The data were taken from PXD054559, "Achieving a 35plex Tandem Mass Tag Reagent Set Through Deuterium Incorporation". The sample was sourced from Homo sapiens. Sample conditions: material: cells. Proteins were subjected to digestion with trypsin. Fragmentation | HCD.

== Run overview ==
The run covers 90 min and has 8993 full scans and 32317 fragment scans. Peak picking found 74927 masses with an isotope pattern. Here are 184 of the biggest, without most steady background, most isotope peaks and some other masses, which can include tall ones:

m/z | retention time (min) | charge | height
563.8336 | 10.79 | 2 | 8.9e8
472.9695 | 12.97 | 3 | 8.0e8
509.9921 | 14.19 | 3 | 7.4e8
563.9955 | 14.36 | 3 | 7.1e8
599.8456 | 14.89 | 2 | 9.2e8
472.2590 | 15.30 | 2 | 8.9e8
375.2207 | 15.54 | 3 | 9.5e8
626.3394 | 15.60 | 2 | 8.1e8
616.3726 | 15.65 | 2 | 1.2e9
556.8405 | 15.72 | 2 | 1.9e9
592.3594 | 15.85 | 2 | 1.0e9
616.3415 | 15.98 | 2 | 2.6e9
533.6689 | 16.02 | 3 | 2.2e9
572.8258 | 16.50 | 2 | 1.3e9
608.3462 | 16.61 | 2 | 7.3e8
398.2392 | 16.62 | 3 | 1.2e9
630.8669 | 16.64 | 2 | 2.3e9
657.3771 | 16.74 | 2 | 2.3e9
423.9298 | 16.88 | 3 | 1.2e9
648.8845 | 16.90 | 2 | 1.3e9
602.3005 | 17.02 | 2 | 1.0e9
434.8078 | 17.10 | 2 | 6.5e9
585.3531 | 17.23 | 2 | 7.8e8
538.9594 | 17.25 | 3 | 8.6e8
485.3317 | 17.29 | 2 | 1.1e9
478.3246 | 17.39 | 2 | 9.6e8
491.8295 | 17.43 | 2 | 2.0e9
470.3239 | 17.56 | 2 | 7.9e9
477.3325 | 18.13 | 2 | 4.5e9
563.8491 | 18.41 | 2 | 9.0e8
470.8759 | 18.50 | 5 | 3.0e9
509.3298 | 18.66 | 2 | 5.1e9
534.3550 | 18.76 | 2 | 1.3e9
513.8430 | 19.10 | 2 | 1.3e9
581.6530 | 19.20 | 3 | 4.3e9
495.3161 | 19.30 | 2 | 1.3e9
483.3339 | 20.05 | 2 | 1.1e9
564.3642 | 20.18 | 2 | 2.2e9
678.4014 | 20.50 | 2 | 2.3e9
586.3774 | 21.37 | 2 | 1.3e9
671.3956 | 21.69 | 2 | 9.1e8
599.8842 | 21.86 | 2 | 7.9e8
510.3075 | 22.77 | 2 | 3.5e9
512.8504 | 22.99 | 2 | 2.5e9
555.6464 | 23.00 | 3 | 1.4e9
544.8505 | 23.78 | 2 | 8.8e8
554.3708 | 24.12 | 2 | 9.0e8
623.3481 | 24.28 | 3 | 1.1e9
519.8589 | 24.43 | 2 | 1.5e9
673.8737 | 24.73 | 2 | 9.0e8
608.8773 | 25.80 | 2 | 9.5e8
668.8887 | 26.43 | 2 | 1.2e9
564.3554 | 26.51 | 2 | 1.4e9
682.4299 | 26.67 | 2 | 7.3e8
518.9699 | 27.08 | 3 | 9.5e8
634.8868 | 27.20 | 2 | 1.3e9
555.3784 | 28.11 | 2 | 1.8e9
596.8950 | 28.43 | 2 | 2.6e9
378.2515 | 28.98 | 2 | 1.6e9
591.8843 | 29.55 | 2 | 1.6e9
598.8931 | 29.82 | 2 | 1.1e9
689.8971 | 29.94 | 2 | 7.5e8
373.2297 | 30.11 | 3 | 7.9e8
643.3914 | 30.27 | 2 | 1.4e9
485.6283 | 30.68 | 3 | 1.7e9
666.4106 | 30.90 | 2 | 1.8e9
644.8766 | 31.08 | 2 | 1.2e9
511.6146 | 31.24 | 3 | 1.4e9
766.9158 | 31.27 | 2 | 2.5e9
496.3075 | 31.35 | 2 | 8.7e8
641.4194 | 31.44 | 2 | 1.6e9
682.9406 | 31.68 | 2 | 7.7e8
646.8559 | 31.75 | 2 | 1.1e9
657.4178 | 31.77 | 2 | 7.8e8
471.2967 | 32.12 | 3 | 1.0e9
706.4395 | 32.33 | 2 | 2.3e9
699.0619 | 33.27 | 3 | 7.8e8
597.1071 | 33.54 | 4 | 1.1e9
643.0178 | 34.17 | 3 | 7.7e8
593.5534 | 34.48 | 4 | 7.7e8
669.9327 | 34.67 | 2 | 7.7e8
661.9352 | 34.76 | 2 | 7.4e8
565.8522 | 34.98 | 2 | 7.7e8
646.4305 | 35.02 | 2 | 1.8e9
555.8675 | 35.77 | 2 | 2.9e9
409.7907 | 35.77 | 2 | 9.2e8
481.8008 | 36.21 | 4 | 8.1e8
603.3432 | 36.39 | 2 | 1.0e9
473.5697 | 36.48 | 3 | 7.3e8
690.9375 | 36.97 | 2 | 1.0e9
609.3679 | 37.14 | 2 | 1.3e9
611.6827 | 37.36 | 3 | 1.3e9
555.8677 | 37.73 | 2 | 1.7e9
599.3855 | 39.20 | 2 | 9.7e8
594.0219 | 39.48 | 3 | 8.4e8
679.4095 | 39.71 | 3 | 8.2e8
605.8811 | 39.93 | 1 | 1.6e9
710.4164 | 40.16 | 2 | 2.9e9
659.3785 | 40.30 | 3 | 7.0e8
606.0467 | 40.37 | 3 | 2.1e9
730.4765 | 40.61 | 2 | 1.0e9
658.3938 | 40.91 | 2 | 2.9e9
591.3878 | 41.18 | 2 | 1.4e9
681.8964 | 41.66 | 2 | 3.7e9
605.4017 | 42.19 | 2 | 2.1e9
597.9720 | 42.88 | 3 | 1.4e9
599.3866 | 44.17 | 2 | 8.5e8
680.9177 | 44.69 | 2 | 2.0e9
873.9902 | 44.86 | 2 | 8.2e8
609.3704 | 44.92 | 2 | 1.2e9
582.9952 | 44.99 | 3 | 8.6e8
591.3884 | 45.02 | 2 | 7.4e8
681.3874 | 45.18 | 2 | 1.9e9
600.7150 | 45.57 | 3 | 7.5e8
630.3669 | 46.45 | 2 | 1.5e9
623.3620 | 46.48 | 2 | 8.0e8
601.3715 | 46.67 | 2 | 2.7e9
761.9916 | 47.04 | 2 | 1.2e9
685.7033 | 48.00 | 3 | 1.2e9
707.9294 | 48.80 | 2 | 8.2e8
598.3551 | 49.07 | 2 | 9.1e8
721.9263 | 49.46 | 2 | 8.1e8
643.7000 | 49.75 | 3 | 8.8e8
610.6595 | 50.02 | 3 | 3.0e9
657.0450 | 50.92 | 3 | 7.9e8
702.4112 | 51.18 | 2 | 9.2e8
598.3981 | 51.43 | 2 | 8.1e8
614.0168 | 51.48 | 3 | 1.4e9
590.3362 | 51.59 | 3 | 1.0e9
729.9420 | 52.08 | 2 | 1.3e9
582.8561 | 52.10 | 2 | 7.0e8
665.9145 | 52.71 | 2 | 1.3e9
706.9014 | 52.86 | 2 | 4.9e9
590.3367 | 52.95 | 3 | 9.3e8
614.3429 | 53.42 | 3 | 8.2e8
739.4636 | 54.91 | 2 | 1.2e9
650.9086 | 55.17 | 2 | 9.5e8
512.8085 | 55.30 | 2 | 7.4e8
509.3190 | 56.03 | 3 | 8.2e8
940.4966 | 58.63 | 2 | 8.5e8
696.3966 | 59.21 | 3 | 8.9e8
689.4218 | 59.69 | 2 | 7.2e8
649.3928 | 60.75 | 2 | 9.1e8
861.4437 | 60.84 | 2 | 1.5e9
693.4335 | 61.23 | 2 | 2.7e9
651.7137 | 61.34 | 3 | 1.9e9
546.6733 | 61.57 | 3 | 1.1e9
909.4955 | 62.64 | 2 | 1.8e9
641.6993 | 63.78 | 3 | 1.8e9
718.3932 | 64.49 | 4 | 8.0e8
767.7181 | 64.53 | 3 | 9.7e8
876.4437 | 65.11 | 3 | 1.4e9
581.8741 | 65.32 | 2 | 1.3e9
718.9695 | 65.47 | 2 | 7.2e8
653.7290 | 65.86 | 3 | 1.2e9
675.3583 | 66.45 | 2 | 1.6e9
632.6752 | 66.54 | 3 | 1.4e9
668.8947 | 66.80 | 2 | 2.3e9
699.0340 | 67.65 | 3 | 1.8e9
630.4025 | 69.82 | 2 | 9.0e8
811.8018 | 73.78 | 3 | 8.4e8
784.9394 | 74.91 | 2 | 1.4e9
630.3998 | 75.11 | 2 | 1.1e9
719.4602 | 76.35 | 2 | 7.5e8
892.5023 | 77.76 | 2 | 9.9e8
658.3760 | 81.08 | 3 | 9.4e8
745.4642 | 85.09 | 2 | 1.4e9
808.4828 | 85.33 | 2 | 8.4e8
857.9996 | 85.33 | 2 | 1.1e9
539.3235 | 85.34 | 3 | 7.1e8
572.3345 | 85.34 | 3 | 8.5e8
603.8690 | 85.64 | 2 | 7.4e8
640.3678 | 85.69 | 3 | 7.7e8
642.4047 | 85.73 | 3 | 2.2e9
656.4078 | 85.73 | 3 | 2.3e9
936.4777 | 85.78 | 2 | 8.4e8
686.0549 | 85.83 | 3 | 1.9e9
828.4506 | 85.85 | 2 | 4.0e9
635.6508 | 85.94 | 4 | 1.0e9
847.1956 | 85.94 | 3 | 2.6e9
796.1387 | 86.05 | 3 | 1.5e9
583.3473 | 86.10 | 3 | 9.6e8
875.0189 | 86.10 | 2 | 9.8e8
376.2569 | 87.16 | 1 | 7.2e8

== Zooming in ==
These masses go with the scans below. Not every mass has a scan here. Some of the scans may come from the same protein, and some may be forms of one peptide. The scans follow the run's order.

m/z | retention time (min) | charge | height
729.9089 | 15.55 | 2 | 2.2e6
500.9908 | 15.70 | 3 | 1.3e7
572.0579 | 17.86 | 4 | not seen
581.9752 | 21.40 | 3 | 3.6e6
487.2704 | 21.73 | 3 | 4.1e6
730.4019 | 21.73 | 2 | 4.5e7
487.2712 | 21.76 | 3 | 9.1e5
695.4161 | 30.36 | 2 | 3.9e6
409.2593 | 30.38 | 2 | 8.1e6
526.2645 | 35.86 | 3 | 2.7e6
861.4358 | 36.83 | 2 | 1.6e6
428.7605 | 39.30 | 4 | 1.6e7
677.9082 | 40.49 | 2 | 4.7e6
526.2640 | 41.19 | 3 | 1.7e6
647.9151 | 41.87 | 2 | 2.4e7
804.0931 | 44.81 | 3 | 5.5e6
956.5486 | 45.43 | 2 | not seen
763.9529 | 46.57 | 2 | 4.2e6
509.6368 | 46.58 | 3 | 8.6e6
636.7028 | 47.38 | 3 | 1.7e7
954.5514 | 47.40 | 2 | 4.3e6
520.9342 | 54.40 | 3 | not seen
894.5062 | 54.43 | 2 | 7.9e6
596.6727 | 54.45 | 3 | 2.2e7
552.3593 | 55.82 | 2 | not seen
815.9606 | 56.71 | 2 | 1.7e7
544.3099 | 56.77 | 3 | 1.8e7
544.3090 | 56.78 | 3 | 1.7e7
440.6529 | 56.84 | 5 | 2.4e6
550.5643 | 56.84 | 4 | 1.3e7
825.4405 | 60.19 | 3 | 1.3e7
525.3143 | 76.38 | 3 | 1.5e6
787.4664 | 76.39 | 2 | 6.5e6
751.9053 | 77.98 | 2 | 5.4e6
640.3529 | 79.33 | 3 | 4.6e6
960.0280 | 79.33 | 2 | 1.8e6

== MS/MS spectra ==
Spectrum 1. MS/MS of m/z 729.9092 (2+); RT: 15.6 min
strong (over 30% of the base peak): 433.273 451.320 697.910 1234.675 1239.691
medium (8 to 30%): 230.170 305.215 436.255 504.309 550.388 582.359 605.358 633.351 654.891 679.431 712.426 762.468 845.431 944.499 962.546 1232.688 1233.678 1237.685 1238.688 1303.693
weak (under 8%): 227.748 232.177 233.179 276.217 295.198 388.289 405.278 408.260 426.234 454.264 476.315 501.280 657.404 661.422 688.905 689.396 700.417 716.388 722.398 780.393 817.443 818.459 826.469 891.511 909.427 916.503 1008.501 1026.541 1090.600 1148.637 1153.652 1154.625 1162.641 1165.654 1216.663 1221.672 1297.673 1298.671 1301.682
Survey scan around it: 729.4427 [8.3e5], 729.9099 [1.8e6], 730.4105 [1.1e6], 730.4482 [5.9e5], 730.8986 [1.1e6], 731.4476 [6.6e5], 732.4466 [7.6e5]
What it could be:
1. (tmtpro)-QAEM(ox)EVK(tmtpro), probability 0.99
Peak annotations: y1 (451.320), y2 (550.388), y3 (679.431), y4 (826.469), y6 (1026.541), b1 (433.273), b2 (504.309), b3 (633.351), b4 (780.393), b5 (909.427), b6 (1008.501), y3-H2O (661.422), y4-CH4SO (762.468), y5-CH4SO (891.511), y6-CH4SO (962.546), b4-CH4SO (716.388), b5-CH4SO (845.431), b6-CH4SO (944.499), a1 (405.278), a2 (476.315), a3 (605.358), precursor-CH4SO^2 (697.910), cleaved tag (305.215)

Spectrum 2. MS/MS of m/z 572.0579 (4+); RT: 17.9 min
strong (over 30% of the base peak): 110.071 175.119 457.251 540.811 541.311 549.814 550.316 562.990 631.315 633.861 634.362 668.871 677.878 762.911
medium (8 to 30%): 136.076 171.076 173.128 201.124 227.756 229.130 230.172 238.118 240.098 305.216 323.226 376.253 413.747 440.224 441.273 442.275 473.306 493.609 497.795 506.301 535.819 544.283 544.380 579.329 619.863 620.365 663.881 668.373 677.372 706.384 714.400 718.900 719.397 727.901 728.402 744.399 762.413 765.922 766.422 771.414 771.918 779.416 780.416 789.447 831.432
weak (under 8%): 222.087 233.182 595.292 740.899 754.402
What it could be:
1. (tmtpro)-RPPGPTTSPASTSLSSPGQR, probability 0.99
Peak annotations: y1 (175.119), y4 (457.251), y4^2 (229.130), y5 (544.283), y6 (631.315), y7 (744.399), y8 (831.432), b7^2 (506.301), b8^2 (549.814), b10^2 (633.861), b11^2 (677.372), b12^2 (727.901), b13^2 (771.414), y4-NH3 (440.224), b8-H2O^2 (540.811), b11-H2O^2 (668.373), b12-H2O^2 (718.900), b13-H2O^2 (762.413), int SL-CO (173.128), int SL (201.124), cleaved tag (305.216), b8-H2O^2 M+1 (541.311), b8^2 M+1 (550.316), b10^2 M+1 (634.362), b11^2 M+1 (677.878), b12-H2O^2 M+1 (719.397), b13^2 M+1 (771.918)

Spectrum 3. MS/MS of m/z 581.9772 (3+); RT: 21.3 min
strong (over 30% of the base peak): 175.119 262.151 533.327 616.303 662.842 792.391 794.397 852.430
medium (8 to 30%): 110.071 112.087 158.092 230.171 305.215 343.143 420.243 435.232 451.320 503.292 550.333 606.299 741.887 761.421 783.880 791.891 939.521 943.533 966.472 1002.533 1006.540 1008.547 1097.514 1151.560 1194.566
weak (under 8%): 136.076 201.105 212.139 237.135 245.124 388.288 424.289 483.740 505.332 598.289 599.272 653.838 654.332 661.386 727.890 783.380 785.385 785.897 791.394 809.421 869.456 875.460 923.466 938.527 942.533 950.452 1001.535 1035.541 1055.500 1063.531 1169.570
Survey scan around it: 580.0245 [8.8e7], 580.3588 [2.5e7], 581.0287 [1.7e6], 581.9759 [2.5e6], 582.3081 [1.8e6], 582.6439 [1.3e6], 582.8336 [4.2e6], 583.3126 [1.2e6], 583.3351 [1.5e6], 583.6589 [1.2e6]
What it could be:
1. (tmtpro)-DLPMNPRPQESR, probability 0.99
Peak annotations: y1 (175.119), y2 (262.151), y5 (616.303), y7 (869.456), y7^2 (435.232), y10^2 (606.299), y11^2 (662.842), b1 (420.243), b2 (533.327), b4 (761.421), b5 (875.460), b10^2 (741.887), y1-NH3 (158.092), y2-NH3 (245.124), y5-H2O (598.289), y5-NH3 (599.272), y7-NH3 (852.430), y8-NH3 (966.472), y8-NH3^2 (483.740), y9-NH3 (1097.514), y10-NH3 (1194.566), y11-H2O^2 (653.838), y11-NH3^2 (654.332), a2 (505.332), int PMN (343.143), imm. R-NH3 (112.087), cleaved tag (305.215)

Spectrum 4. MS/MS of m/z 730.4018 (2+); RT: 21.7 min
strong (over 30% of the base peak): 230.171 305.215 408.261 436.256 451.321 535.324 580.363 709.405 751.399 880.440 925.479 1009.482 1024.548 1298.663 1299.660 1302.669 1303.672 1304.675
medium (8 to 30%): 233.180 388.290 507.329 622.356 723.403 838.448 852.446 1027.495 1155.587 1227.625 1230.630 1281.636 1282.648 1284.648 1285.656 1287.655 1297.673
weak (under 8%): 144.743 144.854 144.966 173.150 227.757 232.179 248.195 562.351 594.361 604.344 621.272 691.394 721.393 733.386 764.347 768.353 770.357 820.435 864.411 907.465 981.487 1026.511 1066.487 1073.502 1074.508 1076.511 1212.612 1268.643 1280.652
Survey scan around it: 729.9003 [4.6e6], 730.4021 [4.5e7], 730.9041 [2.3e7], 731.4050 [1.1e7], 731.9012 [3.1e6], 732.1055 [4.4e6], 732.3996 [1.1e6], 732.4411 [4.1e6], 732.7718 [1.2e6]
What it could be:
1. (tmtpro)-MVSEEEK(tmtpro), probability 0.99
Peak annotations: y1 (451.321), y2 (580.363), y3 (709.405), y4 (838.448), y5 (925.479), y6 (1024.548), b1 (436.256), b2 (535.324), b3 (622.356), b4 (751.399), b5 (880.440), b6 (1009.482), y2-H2O (562.351), y3-H2O (691.394), y4-H2O (820.435), y5-H2O (907.465), b3-H2O (604.344), b4-H2O (733.386), a1 (408.261), a2 (507.329), a3 (594.361), a4 (723.403), a5 (852.446), a6 (981.487), precursor-H2O^2 (721.393), cleaved tag (305.215)

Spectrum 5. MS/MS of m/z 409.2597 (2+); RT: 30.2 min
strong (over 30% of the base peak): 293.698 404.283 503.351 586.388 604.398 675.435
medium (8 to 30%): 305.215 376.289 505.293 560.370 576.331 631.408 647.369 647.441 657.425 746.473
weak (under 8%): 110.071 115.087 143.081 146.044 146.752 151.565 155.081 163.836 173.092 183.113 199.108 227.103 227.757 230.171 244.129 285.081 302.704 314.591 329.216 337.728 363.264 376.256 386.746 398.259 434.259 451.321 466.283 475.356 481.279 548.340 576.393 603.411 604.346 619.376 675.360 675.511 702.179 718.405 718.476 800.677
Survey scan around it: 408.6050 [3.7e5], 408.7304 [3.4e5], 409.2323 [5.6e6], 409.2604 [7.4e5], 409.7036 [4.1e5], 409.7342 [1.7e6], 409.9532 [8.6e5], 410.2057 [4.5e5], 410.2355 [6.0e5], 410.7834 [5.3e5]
What it could be: no peptide assigned

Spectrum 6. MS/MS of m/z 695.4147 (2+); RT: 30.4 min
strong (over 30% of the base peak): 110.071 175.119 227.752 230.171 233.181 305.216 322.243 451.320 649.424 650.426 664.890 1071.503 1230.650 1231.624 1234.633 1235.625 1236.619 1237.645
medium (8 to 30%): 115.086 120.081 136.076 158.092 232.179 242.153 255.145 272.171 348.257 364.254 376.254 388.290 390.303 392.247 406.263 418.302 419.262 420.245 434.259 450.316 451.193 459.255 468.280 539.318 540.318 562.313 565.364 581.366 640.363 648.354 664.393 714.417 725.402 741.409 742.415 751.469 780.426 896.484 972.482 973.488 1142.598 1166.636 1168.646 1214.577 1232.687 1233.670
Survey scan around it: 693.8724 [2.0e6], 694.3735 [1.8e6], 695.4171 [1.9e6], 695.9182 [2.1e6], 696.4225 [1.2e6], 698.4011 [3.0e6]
What it could be:
1. (tmtpro)-SFTTPTK(tmtpro), probability 0.85
Peak annotations: y1 (451.320), y3 (649.424), b1 (392.247), b2 (539.318), b3 (640.363), b4 (741.409), a1 (364.254), imm. F (120.081), cleaved tag (305.216)

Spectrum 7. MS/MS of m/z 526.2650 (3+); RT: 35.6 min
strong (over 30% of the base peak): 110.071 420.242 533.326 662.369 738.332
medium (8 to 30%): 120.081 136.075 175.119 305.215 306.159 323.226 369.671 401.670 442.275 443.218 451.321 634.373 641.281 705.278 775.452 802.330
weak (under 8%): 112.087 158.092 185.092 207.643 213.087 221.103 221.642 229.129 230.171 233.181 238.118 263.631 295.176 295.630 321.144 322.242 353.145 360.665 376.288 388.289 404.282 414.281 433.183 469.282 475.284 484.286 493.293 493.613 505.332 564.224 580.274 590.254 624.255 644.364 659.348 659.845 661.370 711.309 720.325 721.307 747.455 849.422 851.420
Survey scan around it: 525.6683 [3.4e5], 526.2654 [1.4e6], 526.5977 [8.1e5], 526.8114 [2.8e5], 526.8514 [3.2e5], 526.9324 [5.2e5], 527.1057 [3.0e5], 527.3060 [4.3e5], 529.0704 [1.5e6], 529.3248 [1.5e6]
What it could be:
1. (tmtpro)-DLELPDM(ox)HMR, probability 0.99
Peak annotations: y1 (175.119), y2 (306.159), y3 (443.218), y4 (590.254), y4^2 (295.630), y5 (705.278), y5^2 (353.145), y6 (802.330), y6^2 (401.670), b1 (420.242), b2 (533.326), b3 (662.369), b4 (775.452), y1-NH3 (158.092), y4-CH4SO^2 (263.631), y5-CH4SO (641.281), y5-CH4SO^2 (321.144), y6-CH4SO (738.332), y6-CH4SO^2 (369.671), y7-CH4SO (851.420), a2 (505.332), a3 (634.373), a4 (747.455), int PD-CO (185.092), int PD (213.087), imm. H (110.071), imm. R-NH3 (112.087), cleaved tag (305.215)

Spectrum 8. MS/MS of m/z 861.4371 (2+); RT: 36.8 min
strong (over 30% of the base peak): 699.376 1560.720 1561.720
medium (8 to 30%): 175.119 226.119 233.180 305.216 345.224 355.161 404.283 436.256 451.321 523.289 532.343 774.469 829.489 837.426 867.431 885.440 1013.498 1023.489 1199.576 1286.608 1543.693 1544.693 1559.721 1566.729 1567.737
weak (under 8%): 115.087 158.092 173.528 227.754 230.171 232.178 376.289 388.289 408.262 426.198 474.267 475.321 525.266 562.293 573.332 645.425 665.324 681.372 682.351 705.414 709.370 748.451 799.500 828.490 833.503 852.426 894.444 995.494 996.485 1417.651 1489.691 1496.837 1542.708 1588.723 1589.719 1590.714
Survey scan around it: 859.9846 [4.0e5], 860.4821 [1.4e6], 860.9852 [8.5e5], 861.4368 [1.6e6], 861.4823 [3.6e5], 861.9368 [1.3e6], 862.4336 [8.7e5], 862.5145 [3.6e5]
What it could be:
1. (tmtpro)-MSWQGEPQEAVR, probability 0.99
Peak annotations: y1 (175.119), y3 (345.224), y4 (474.267), y6 (699.376), y8 (885.440), y9 (1013.498), y10 (1199.576), y11 (1286.608), b1 (436.256), b2 (523.289), b3 (709.370), b4 (837.426), b5 (894.444), b6 (1023.489), y1-NH3 (158.092), y6-NH3 (682.351), y8-H2O (867.431), y9-H2O (995.494), y9-NH3 (996.485), a1 (408.262), a3 (681.372), precursor-H2O^2 (852.426), int EPQ (355.161), int PQEA (426.198), int PQEAV (525.266), cleaved tag (305.216)

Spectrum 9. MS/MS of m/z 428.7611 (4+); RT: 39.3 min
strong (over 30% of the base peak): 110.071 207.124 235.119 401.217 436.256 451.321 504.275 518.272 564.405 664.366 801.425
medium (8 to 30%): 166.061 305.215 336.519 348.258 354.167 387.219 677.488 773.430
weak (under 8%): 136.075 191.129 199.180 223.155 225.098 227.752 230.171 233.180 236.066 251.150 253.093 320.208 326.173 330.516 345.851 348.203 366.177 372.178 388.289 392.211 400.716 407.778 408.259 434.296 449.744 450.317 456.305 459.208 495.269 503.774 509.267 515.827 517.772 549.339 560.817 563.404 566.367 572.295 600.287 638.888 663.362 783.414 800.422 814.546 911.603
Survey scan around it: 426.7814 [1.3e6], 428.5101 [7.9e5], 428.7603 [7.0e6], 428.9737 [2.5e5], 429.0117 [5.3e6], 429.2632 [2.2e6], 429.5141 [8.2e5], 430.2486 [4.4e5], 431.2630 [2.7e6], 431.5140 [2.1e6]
What it could be:
1. (tmtpro)-MLDHPHIIK(tmtpro), probability 0.99
Peak annotations: y1 (451.321), y2 (564.405), y3 (677.488), y4 (814.546), y4^2 (407.778), y5 (911.603), y5^2 (456.305), y8^2 (638.888), b1 (436.256), b2 (549.339), b3 (664.366), b4 (801.425), b4^2 (401.217), b5^2 (449.744), b6^2 (518.272), b6^3 (345.851), y1-NH3 (434.296), b4-H2O (783.414), b4-H2O^2 (392.211), b6-H2O^2 (509.267), a1 (408.259), a4 (773.430), int HP-CO (207.124), int HI-CO (223.155), int DH-CO (225.098), int HP (235.119), int HI (251.150), int DH (253.093), int PHI (348.203), int LDH (366.177), int HPH (372.178), imm. H (110.071), cleaved tag (305.215)

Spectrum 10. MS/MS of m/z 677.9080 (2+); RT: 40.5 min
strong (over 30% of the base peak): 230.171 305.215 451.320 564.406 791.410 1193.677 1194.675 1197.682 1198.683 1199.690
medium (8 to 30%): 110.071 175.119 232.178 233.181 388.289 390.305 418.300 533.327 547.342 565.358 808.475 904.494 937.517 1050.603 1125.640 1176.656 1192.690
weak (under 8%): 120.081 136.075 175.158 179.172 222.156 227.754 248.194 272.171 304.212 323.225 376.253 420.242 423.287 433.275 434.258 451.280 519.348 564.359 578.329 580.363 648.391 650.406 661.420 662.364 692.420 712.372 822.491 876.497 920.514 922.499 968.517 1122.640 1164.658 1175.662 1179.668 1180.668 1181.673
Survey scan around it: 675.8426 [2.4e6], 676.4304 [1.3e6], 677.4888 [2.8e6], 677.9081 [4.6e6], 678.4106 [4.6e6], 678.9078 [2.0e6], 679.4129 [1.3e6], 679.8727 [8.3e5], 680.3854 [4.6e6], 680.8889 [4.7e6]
What it could be: unknown

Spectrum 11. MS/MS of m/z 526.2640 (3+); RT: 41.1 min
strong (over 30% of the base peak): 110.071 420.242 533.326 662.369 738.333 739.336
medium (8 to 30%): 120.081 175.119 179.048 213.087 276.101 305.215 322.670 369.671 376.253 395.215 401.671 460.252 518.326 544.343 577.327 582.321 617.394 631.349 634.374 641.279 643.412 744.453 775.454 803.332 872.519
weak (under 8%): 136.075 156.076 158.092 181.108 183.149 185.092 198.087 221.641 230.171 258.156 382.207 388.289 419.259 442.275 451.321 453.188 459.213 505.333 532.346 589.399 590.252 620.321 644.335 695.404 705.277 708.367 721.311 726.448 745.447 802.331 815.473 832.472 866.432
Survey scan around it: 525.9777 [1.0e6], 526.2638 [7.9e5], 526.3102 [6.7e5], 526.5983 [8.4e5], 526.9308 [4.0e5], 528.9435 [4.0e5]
The same precursor as scan 7, but 5 min later. A modification may sit on another residue here, which would move the fragments between the two sites. Shared peaks include that scan's b2, b3, b4, y1, y4, y5, y6 and y6^2.
What it could be:
1. (tmtpro)-DLELPDMHM(ox)R, probability 0.95
Peak annotations: y1 (175.119), y3 (459.213), y4 (590.252), y5 (705.277), y6 (802.331), y6^2 (401.671), b1 (420.242), b2 (533.326), b3 (662.369), b4 (775.454), y1-NH3 (158.092), y2-CH4SO (258.156), y3-CH4SO (395.215), y5-CH4SO (641.279), y6-CH4SO (738.333), y6-CH4SO^2 (369.671), a2 (505.333), a3 (634.374), int PD-CO (185.092), int PD (213.087), imm. H (110.071), cleaved tag (305.215)

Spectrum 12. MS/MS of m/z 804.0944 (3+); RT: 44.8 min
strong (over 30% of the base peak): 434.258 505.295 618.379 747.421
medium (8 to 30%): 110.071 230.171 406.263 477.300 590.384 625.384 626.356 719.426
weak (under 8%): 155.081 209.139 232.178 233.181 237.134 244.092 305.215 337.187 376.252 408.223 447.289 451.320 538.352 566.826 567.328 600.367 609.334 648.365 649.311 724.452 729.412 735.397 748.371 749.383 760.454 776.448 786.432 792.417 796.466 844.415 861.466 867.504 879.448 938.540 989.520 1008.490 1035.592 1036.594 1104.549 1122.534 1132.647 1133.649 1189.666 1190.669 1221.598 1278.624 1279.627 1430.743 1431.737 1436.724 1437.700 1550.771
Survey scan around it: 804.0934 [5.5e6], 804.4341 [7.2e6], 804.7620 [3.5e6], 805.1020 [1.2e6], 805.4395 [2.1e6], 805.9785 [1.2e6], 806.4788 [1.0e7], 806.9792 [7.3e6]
What it could be:
1. (tmtpro)-AASGGSGSENVGPPAAAVPGPLSR, probability 0.99
Peak annotations: y6 (626.356), y8 (796.466), y9 (867.504), y9^2 (434.258), y10 (938.540), y11 (1035.592), y12 (1132.647), y12^2 (566.826), y13 (1189.666), b1 (376.252), b2 (447.289), b5 (648.365), b6 (735.397), b7 (792.417), b8 (879.448), b9 (1008.490), b10 (1122.534), b11 (1221.598), b12 (1278.624), y6-NH3 (609.334), int PPAA (337.187), int PPAAA (408.223), cleaved tag (305.215), y11 M+1 (1036.594), y12 M+1 (1133.649), b12 M+1 (1279.627)

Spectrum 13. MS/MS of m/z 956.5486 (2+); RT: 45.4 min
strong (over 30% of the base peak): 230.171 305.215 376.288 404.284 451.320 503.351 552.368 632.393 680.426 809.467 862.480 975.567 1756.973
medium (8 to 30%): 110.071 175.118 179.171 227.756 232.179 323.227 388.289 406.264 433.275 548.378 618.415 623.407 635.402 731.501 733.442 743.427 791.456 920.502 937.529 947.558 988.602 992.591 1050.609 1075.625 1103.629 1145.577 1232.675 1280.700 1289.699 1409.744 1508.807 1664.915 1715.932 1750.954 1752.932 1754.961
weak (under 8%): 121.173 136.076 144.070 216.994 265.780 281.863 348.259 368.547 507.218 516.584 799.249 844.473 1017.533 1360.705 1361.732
What it could be:
1. (tmtpro)-VVETELQEGATK(tmtpro), probability 0.99
Peak annotations: y1 (451.320), y2 (552.368), y3 (623.407), y4 (680.426), y5 (809.467), y6 (937.529), y7 (1050.609), y9 (1280.700), y10 (1409.744), y11 (1508.807), b1 (404.284), b2 (503.351), b3 (632.393), b4 (733.442), b5 (862.480), b6 (975.567), b7 (1103.629), b8 (1232.675), b9 (1289.699), y5-H2O (791.456), y6-NH3 (920.502), b5-H2O (844.473), a1 (376.288), a7 (1075.625), cleaved tag (305.215)

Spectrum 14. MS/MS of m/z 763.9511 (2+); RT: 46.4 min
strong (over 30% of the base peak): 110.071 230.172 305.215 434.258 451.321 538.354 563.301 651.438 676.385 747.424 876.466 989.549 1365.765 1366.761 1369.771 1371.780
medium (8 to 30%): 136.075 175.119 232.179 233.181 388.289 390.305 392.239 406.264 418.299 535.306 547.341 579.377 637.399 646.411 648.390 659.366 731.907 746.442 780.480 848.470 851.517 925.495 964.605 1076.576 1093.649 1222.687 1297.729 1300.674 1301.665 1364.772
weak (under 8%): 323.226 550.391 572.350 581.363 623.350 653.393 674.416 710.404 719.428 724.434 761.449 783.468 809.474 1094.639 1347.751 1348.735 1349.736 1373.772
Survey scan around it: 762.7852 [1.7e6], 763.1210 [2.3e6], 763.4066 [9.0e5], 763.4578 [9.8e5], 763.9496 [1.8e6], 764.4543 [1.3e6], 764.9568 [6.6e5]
What it could be:
1. (tmtpro)-EELAELSK(tmtpro), probability 0.99
Peak annotations: y1 (451.321), y2 (538.354), y3 (651.438), y4 (780.480), y5 (851.517), y6 (964.605), y7 (1093.649), b1 (434.258), b2 (563.301), b3 (676.385), b4 (747.424), b5 (876.466), b6 (989.549), b7 (1076.576), a1 (406.264), a2 (535.306), a3 (648.390), a4 (719.428), a5 (848.470), cleaved tag (305.215)

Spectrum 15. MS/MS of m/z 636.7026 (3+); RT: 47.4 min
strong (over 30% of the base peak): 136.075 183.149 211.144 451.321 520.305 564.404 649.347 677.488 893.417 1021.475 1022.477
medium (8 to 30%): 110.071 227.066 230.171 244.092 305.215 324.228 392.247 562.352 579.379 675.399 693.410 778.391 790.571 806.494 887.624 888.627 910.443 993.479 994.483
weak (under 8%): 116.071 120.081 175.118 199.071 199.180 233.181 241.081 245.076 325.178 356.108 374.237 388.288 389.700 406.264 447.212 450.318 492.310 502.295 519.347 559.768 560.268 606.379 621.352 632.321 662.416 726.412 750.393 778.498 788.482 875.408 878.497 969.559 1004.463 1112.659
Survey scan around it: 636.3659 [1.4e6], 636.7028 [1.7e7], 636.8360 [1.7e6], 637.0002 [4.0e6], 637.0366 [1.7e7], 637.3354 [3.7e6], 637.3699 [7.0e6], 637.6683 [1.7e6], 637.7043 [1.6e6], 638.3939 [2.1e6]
What it could be:
1. (tmtpro)-SQEEDQPIIIK(tmtpro), probability 0.99
Peak annotations: y1 (451.321), y2 (564.404), y3 (677.488), y4 (790.571), y5 (887.624), b1 (392.247), b2 (520.305), b3 (649.347), b4 (778.391), b5 (893.417), b6 (1021.475), b2-H2O (502.295), b3-NH3 (632.321), b5-H2O (875.408), a2 (492.310), a3 (621.352), a4 (750.393), a6 (993.479), int PI-CO (183.149), int PI (211.144), int ED-H2O (227.066), int DQ (244.092), int ED (245.076), int PII (324.228), cleaved tag (305.215), y5 M+1 (888.627), a6 M+1 (994.483), b6 M+1 (1022.477)

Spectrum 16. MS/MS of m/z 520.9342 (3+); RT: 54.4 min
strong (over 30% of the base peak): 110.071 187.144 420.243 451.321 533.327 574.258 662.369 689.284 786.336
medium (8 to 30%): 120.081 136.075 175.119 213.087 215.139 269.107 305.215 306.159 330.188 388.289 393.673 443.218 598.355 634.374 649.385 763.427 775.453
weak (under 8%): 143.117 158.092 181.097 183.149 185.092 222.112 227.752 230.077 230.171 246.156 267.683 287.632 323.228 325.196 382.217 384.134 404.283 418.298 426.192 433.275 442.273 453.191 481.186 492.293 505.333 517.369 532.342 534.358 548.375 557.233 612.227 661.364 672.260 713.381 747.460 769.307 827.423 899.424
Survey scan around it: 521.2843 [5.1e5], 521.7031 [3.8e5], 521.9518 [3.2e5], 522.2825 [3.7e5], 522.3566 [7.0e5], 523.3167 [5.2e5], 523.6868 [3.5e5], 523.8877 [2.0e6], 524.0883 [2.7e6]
Relative to scan 11, the neutral mass is about 15.99 Da lighter. The peaks in common include scan 11's b1, b2, b3, b4 and y1. Shifted by that mass, divided by the ion's charge: scan 11's y3 to 443.218, y4 to 574.258, y5 to 689.284, y6 to 786.336, y6^2 to 393.673.
What it could be:
1. (tmtpro)-DLELPDMHMR, probability 0.99
Peak annotations: y1 (175.119), y2 (306.159), y3 (443.218), y3^2 (222.112), y4 (574.258), y4^2 (287.632), y5 (689.284), y6 (786.336), y6^2 (393.673), y7 (899.424), b1 (420.243), b2 (533.327), b3 (662.369), b4 (775.453), y1-NH3 (158.092), y3-NH3 (426.192), y4-NH3 (557.233), y5-NH3 (672.260), y6-NH3 (769.307), a2 (505.333), a3 (634.374), a4 (747.460), int PD-CO (185.092), int PD (213.087), int MH (269.107), int DMH (384.134), int PDMH (481.186), int PDMHM (612.227), imm. H (110.071), cleaved tag (305.215)

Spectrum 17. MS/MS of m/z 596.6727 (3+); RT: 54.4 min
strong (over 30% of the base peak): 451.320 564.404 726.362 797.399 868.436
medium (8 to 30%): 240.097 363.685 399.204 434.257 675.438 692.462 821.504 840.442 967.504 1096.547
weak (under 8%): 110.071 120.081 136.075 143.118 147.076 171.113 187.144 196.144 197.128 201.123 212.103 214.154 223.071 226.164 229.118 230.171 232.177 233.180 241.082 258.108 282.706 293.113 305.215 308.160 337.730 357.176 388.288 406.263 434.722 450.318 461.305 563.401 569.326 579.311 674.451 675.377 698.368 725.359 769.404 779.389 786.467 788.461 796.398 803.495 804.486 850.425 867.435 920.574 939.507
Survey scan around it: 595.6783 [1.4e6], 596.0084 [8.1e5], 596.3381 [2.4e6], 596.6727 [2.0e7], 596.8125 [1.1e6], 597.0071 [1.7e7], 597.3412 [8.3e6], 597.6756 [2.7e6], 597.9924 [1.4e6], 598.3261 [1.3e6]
What it could be:
1. (tmtpro)-EYEAAVEQLK(tmtpro), probability 0.99
Peak annotations: y1 (451.320), y1^2 (226.164), y2 (564.404), y2^2 (282.706), y3 (692.462), y4 (821.504), y5 (920.574), b1 (434.257), b3 (726.362), b4 (797.399), b5 (868.436), b6 (967.504), b7 (1096.547), y3-H2O (674.451), y3-NH3 (675.438), y4-H2O (803.495), y4-NH3 (804.486), b2-H2O (579.311), b4-H2O (779.389), b5-H2O (850.425), a1 (406.263), a2 (569.326), a3 (698.368), a4 (769.404), a5 (840.442), a6 (939.507), int AV-CO (143.118), int AV (171.113), int VE-CO (201.123), int VE (229.118), int EQ-H2O (240.097), int EQ (258.108), int YE (293.113), int VEQ (357.176), imm. Y (136.075), cleaved tag (305.215)

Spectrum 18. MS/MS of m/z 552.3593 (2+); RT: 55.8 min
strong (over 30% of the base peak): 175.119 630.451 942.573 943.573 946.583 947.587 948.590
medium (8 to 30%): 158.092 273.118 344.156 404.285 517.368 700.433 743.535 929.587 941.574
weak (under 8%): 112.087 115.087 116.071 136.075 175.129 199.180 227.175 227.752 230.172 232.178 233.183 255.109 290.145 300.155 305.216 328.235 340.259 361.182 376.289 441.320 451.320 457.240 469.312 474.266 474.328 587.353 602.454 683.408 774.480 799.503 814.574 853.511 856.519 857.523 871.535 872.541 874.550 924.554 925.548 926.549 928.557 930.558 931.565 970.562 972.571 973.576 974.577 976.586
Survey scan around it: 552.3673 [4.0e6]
What it could be:
1. (tmtpro)-VLLLADR, probability 0.99
Peak annotations: y1 (175.119), y2 (290.145), y3 (361.182), y4 (474.266), y5 (587.353), y6 (700.433), b1 (404.285), b2 (517.368), b3 (630.451), b4 (743.535), b5 (814.574), b6 (929.587), y1-NH3 (158.092), y2-NH3 (273.118), y3-NH3 (344.156), y4-NH3 (457.240), y6-NH3 (683.408), a1 (376.289), a3 (602.454), int LAD (300.155), int LLL (340.259), imm. R-NH3 (112.087), cleaved tag (305.216)

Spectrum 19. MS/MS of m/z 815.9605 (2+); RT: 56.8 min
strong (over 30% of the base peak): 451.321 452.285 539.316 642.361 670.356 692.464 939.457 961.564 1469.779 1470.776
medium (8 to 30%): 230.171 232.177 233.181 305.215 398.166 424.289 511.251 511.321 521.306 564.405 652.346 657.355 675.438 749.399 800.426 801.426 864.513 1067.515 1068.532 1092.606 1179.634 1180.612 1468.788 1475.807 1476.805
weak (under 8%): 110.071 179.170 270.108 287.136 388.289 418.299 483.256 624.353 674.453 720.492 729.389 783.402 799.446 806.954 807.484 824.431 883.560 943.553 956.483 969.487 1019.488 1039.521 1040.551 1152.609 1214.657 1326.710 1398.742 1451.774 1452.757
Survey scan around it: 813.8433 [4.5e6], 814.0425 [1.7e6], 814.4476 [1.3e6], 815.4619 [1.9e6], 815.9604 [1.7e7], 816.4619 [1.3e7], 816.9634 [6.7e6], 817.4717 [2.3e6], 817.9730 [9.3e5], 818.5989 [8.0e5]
What it could be:
1. (tmtpro)-FSMPGDQIK(tmtpro), probability 0.99
Peak annotations: y1 (451.321), y2 (564.405), y3 (692.464), y4 (807.484), y5 (864.513), y6 (961.564), y7 (1092.606), y8 (1179.634), b1 (452.285), b2 (539.316), b3 (670.356), b5 (824.431), b6 (939.457), b7 (1067.515), y3-H2O (674.453), y3-NH3 (675.438), y6-H2O (943.553), b2-H2O (521.306), b3-H2O (652.346), b4-H2O (749.399), a1 (424.289), a2 (511.321), a3 (642.361), a7 (1039.521), precursor-H2O^2 (806.954), int PGD (270.108), int PGDQ (398.166), int PGDQI (511.251), cleaved tag (305.215)

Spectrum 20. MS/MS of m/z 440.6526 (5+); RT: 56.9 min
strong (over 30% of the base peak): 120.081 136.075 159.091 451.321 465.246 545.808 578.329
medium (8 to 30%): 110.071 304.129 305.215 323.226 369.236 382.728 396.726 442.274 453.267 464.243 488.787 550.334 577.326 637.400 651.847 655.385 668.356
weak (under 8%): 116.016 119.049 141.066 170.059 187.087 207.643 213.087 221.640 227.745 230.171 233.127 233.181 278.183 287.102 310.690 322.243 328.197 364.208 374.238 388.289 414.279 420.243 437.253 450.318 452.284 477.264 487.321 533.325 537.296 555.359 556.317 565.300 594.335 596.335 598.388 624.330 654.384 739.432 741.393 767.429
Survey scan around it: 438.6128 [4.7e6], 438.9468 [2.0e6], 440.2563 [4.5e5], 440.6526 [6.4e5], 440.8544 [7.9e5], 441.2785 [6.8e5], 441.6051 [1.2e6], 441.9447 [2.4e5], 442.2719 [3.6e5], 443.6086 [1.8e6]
What it could be:
1. (tmtpro)-NHVHIANPDFIWK(tmtpro), probability 0.90
2. (tmtpro)-HNVHIANPDFIWK(tmtpro), probability 0.05
Two adjacent residues could be the other way round.
Peak annotations for the first candidate: y1 (451.321), y2 (637.400), b2 (556.317), b3 (655.385), b3^2 (328.197), b4^2 (396.726), b5^2 (453.267), b6^2 (488.787), b7^2 (545.808), b7^3 (364.208), b8^2 (594.335), b9^2 (651.847), y2-NH3^2 (310.690), b7-NH3^2 (537.296), imm. H (110.071), imm. F (120.081), imm. W (159.091), cleaved tag (305.215)

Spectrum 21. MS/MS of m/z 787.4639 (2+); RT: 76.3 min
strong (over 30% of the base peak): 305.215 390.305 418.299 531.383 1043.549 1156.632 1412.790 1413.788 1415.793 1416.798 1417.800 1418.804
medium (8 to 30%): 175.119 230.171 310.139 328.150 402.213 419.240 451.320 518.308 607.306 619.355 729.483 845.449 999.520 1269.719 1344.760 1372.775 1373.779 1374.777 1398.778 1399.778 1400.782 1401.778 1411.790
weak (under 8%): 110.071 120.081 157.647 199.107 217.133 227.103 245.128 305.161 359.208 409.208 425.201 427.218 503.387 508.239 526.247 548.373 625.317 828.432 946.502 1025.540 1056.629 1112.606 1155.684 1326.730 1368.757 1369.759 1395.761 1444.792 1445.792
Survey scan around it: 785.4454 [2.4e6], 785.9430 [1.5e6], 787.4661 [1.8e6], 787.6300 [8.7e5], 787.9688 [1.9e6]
What it could be:
1. (tmtpro)-ILPTPETVPFR, probability 0.99
Peak annotations: y1 (175.119), y3 (419.240), y4 (518.308), y5 (619.355), y7 (845.449), y8 (946.502), y9 (1043.549), y10 (1156.632), b1 (418.299), b2 (531.383), b4 (729.483), b7 (1056.629), b8 (1155.684), y2-NH3 (305.161), y3-NH3 (402.213), y7-NH3 (828.432), y9-H2O (1025.540), a1 (390.305), a2 (503.387), int PT (199.107), int PF-CO (217.133), int PE (227.103), int PF (245.128), int TPE-H2O (310.139), int TPE (328.150), int PTPE (425.201), int PETV (427.218), int PTPET (526.247), int PTPETV (625.317), imm. F (120.081), cleaved tag (305.215)

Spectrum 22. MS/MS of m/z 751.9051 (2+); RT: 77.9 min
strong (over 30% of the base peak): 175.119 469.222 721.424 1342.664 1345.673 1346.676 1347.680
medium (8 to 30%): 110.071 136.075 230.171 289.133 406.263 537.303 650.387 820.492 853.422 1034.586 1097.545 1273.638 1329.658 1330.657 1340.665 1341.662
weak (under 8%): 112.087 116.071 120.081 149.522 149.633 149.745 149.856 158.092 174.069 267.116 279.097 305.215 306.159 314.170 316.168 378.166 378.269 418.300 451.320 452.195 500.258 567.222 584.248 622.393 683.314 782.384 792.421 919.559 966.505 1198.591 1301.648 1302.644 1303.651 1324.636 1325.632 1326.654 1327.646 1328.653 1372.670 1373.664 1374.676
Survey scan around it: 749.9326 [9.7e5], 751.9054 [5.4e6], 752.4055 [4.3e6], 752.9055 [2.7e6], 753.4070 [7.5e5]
What it could be:
1. (tmtpro)-TMLAVVDYMR, probability 0.99
Peak annotations: y1 (175.119), y2 (306.159), y3 (469.222), y4 (584.248), y5 (683.314), y6 (782.384), y7 (853.422), y8 (966.505), y9 (1097.545), b1 (406.263), b2 (537.303), b3 (650.387), b4 (721.424), b5 (820.492), b6 (919.559), b7 (1034.586), y1-NH3 (158.092), y2-NH3 (289.133), y3-NH3 (452.195), y4-NH3 (567.222), a1 (378.269), a3 (622.393), int DY (279.097), int VVD (314.170), int MLA (316.168), int VDY (378.166), imm. R-NH3 (112.087), imm. Y (136.075), cleaved tag (305.215)

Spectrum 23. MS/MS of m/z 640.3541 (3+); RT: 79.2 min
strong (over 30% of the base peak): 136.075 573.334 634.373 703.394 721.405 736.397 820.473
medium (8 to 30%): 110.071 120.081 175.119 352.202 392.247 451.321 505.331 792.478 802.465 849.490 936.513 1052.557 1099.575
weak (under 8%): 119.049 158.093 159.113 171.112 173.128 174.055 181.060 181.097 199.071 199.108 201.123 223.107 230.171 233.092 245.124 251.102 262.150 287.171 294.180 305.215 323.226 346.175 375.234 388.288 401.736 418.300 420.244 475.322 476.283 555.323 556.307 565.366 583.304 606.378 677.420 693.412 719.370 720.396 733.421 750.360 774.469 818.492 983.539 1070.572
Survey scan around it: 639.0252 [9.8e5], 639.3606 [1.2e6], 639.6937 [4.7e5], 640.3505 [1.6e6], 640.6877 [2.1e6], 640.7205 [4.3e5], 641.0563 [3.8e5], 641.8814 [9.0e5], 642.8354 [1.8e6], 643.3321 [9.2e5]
What it could be:
1. (tmtpro)-SLESVYSLYPTLSR, probability 0.99
Peak annotations: y1 (175.119), y2 (262.150), y3 (375.234), y4 (476.283), y5 (573.334), y5^2 (287.171), y6 (736.397), y7 (849.490), y8 (936.513), y9 (1099.575), b1 (392.247), b2 (505.331), b3 (634.373), b4 (721.405), b5 (820.473), b6 (983.539), b7 (1070.572), y1-NH3 (158.093), y2-NH3 (245.124), y5-H2O (555.323), y5-NH3 (556.307), y6-NH3 (719.370), b4-H2O (703.394), b5-H2O (802.465), b7-H2O (1052.557), a3 (606.378), a4 (693.412), a5 (792.478), int PT-CO (171.112), int SL-CO (173.128), int PT-H2O (181.097), int PT (199.108), int SL (201.123), int YS-CO (223.107), int YS-H2O (233.092), int YS (251.102), imm. Y (136.075), cleaved tag (305.215)

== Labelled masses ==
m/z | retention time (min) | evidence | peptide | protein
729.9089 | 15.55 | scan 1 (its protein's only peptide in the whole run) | (tmtpro)-QAEM(ox)EVK(tmtpro) | UBXN4 (rests on one peptide)
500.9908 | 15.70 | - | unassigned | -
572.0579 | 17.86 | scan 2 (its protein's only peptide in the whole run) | (tmtpro)-RPPGPTTSPASTSLSSPGQR | PLCB3 (rests on one peptide)
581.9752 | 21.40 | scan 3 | (tmtpro)-DLPMNPRPQESR | CDC42BPA
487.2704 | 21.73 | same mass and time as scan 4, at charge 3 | (tmtpro)-MVSEEEK(tmtpro) | CCDC43
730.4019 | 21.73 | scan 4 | (tmtpro)-MVSEEEK(tmtpro) | CCDC43
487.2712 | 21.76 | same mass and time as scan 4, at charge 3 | (tmtpro)-MVSEEEK(tmtpro) | CCDC43
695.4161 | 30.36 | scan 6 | (tmtpro)-SFTTPTK(tmtpro) | CDC42BPA (or a close relative)
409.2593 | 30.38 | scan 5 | unassigned | -
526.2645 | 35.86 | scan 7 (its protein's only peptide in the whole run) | (tmtpro)-DLELPDM(ox)HMR | PHC2 (rests on one peptide)
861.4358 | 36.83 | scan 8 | (tmtpro)-MSWQGEPQEAVR | PARP4
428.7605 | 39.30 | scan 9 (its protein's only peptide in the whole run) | (tmtpro)-MLDHPHIIK(tmtpro) | SIK2 (rests on one peptide)
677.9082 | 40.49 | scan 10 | unassigned | -
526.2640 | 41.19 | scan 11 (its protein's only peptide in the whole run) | (tmtpro)-DLELPDMHM(ox)R | PHC2 (rests on one peptide)
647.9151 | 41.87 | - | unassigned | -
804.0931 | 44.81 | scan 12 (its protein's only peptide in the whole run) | (tmtpro)-AASGGSGSENVGPPAAAVPGPLSR | TAOK2 (rests on one peptide)
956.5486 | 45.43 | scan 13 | (tmtpro)-VVETELQEGATK(tmtpro) | BOD1L1
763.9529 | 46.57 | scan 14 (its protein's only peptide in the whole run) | (tmtpro)-EELAELSK(tmtpro) | TTC19 (rests on one peptide)
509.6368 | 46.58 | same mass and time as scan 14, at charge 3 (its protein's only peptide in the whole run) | (tmtpro)-EELAELSK(tmtpro) | TTC19 (rests on one peptide)
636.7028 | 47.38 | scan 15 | (tmtpro)-SQEEDQPIIIK(tmtpro) | BOD1L1
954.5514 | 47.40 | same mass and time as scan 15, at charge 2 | (tmtpro)-SQEEDQPIIIK(tmtpro) | BOD1L1
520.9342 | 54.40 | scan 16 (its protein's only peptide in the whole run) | (tmtpro)-DLELPDMHMR | PHC2 (rests on one peptide)
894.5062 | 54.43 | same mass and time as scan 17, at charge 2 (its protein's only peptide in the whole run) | (tmtpro)-EYEAAVEQLK(tmtpro) | ATAD3A (or a close relative) (rests on one peptide)
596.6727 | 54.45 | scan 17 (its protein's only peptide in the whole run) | (tmtpro)-EYEAAVEQLK(tmtpro) | ATAD3A (or a close relative) (rests on one peptide)
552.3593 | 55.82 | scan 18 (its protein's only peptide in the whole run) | (tmtpro)-VLLLADR | CTNNAL1 (rests on one peptide)
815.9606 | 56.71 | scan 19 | (tmtpro)-FSMPGDQIK(tmtpro) | PARP4
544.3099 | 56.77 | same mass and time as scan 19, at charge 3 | (tmtpro)-FSMPGDQIK(tmtpro) | PARP4
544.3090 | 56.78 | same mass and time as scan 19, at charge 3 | (tmtpro)-FSMPGDQIK(tmtpro) | PARP4
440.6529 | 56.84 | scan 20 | (tmtpro)-NHVHIANPDFIWK(tmtpro) | PARP4
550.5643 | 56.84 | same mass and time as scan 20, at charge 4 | (tmtpro)-NHVHIANPDFIWK(tmtpro) | PARP4
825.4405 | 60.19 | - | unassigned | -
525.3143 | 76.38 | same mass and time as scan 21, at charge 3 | (tmtpro)-ILPTPETVPFR | ATM
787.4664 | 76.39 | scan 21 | (tmtpro)-ILPTPETVPFR | ATM
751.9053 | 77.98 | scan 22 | (tmtpro)-TMLAVVDYMR | ATM
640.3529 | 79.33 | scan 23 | (tmtpro)-SLESVYSLYPTLSR | ATM
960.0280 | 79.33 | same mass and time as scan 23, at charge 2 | (tmtpro)-SLESVYSLYPTLSR | ATM

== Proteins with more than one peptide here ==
- Scans 3 and 6: 2 peptides of Serine/threonine-protein kinase MRCK alpha (CDC42BPA, Q5VT25). These scans cover residues 1019-1025 and 1594-1605 of its 1732 residues. 1 of the peptides could also come from a close relative.
- Scans 8, 19 and 20: 3 peptides of Protein mono-ADP-ribosyltransferase PARP4 (PARP4, Q9UKK3). These scans cover residues 67-79, 564-572 and 1209-1220 of its 1724 residues.
- Scans 13 and 15: 2 peptides of Biorientation of chromosomes in cell division protein 1-like 1 (BOD1L1, Q8NFC6). These scans cover residues 923-934 and 2862-2872 of its 3051 residues.
- Scans 21, 22 and 23: 3 peptides of Serine-protein kinase ATM (ATM, Q13315). These scans cover residues 1908-1917, 2162-2175 and 2899-2909 of its 3056 residues.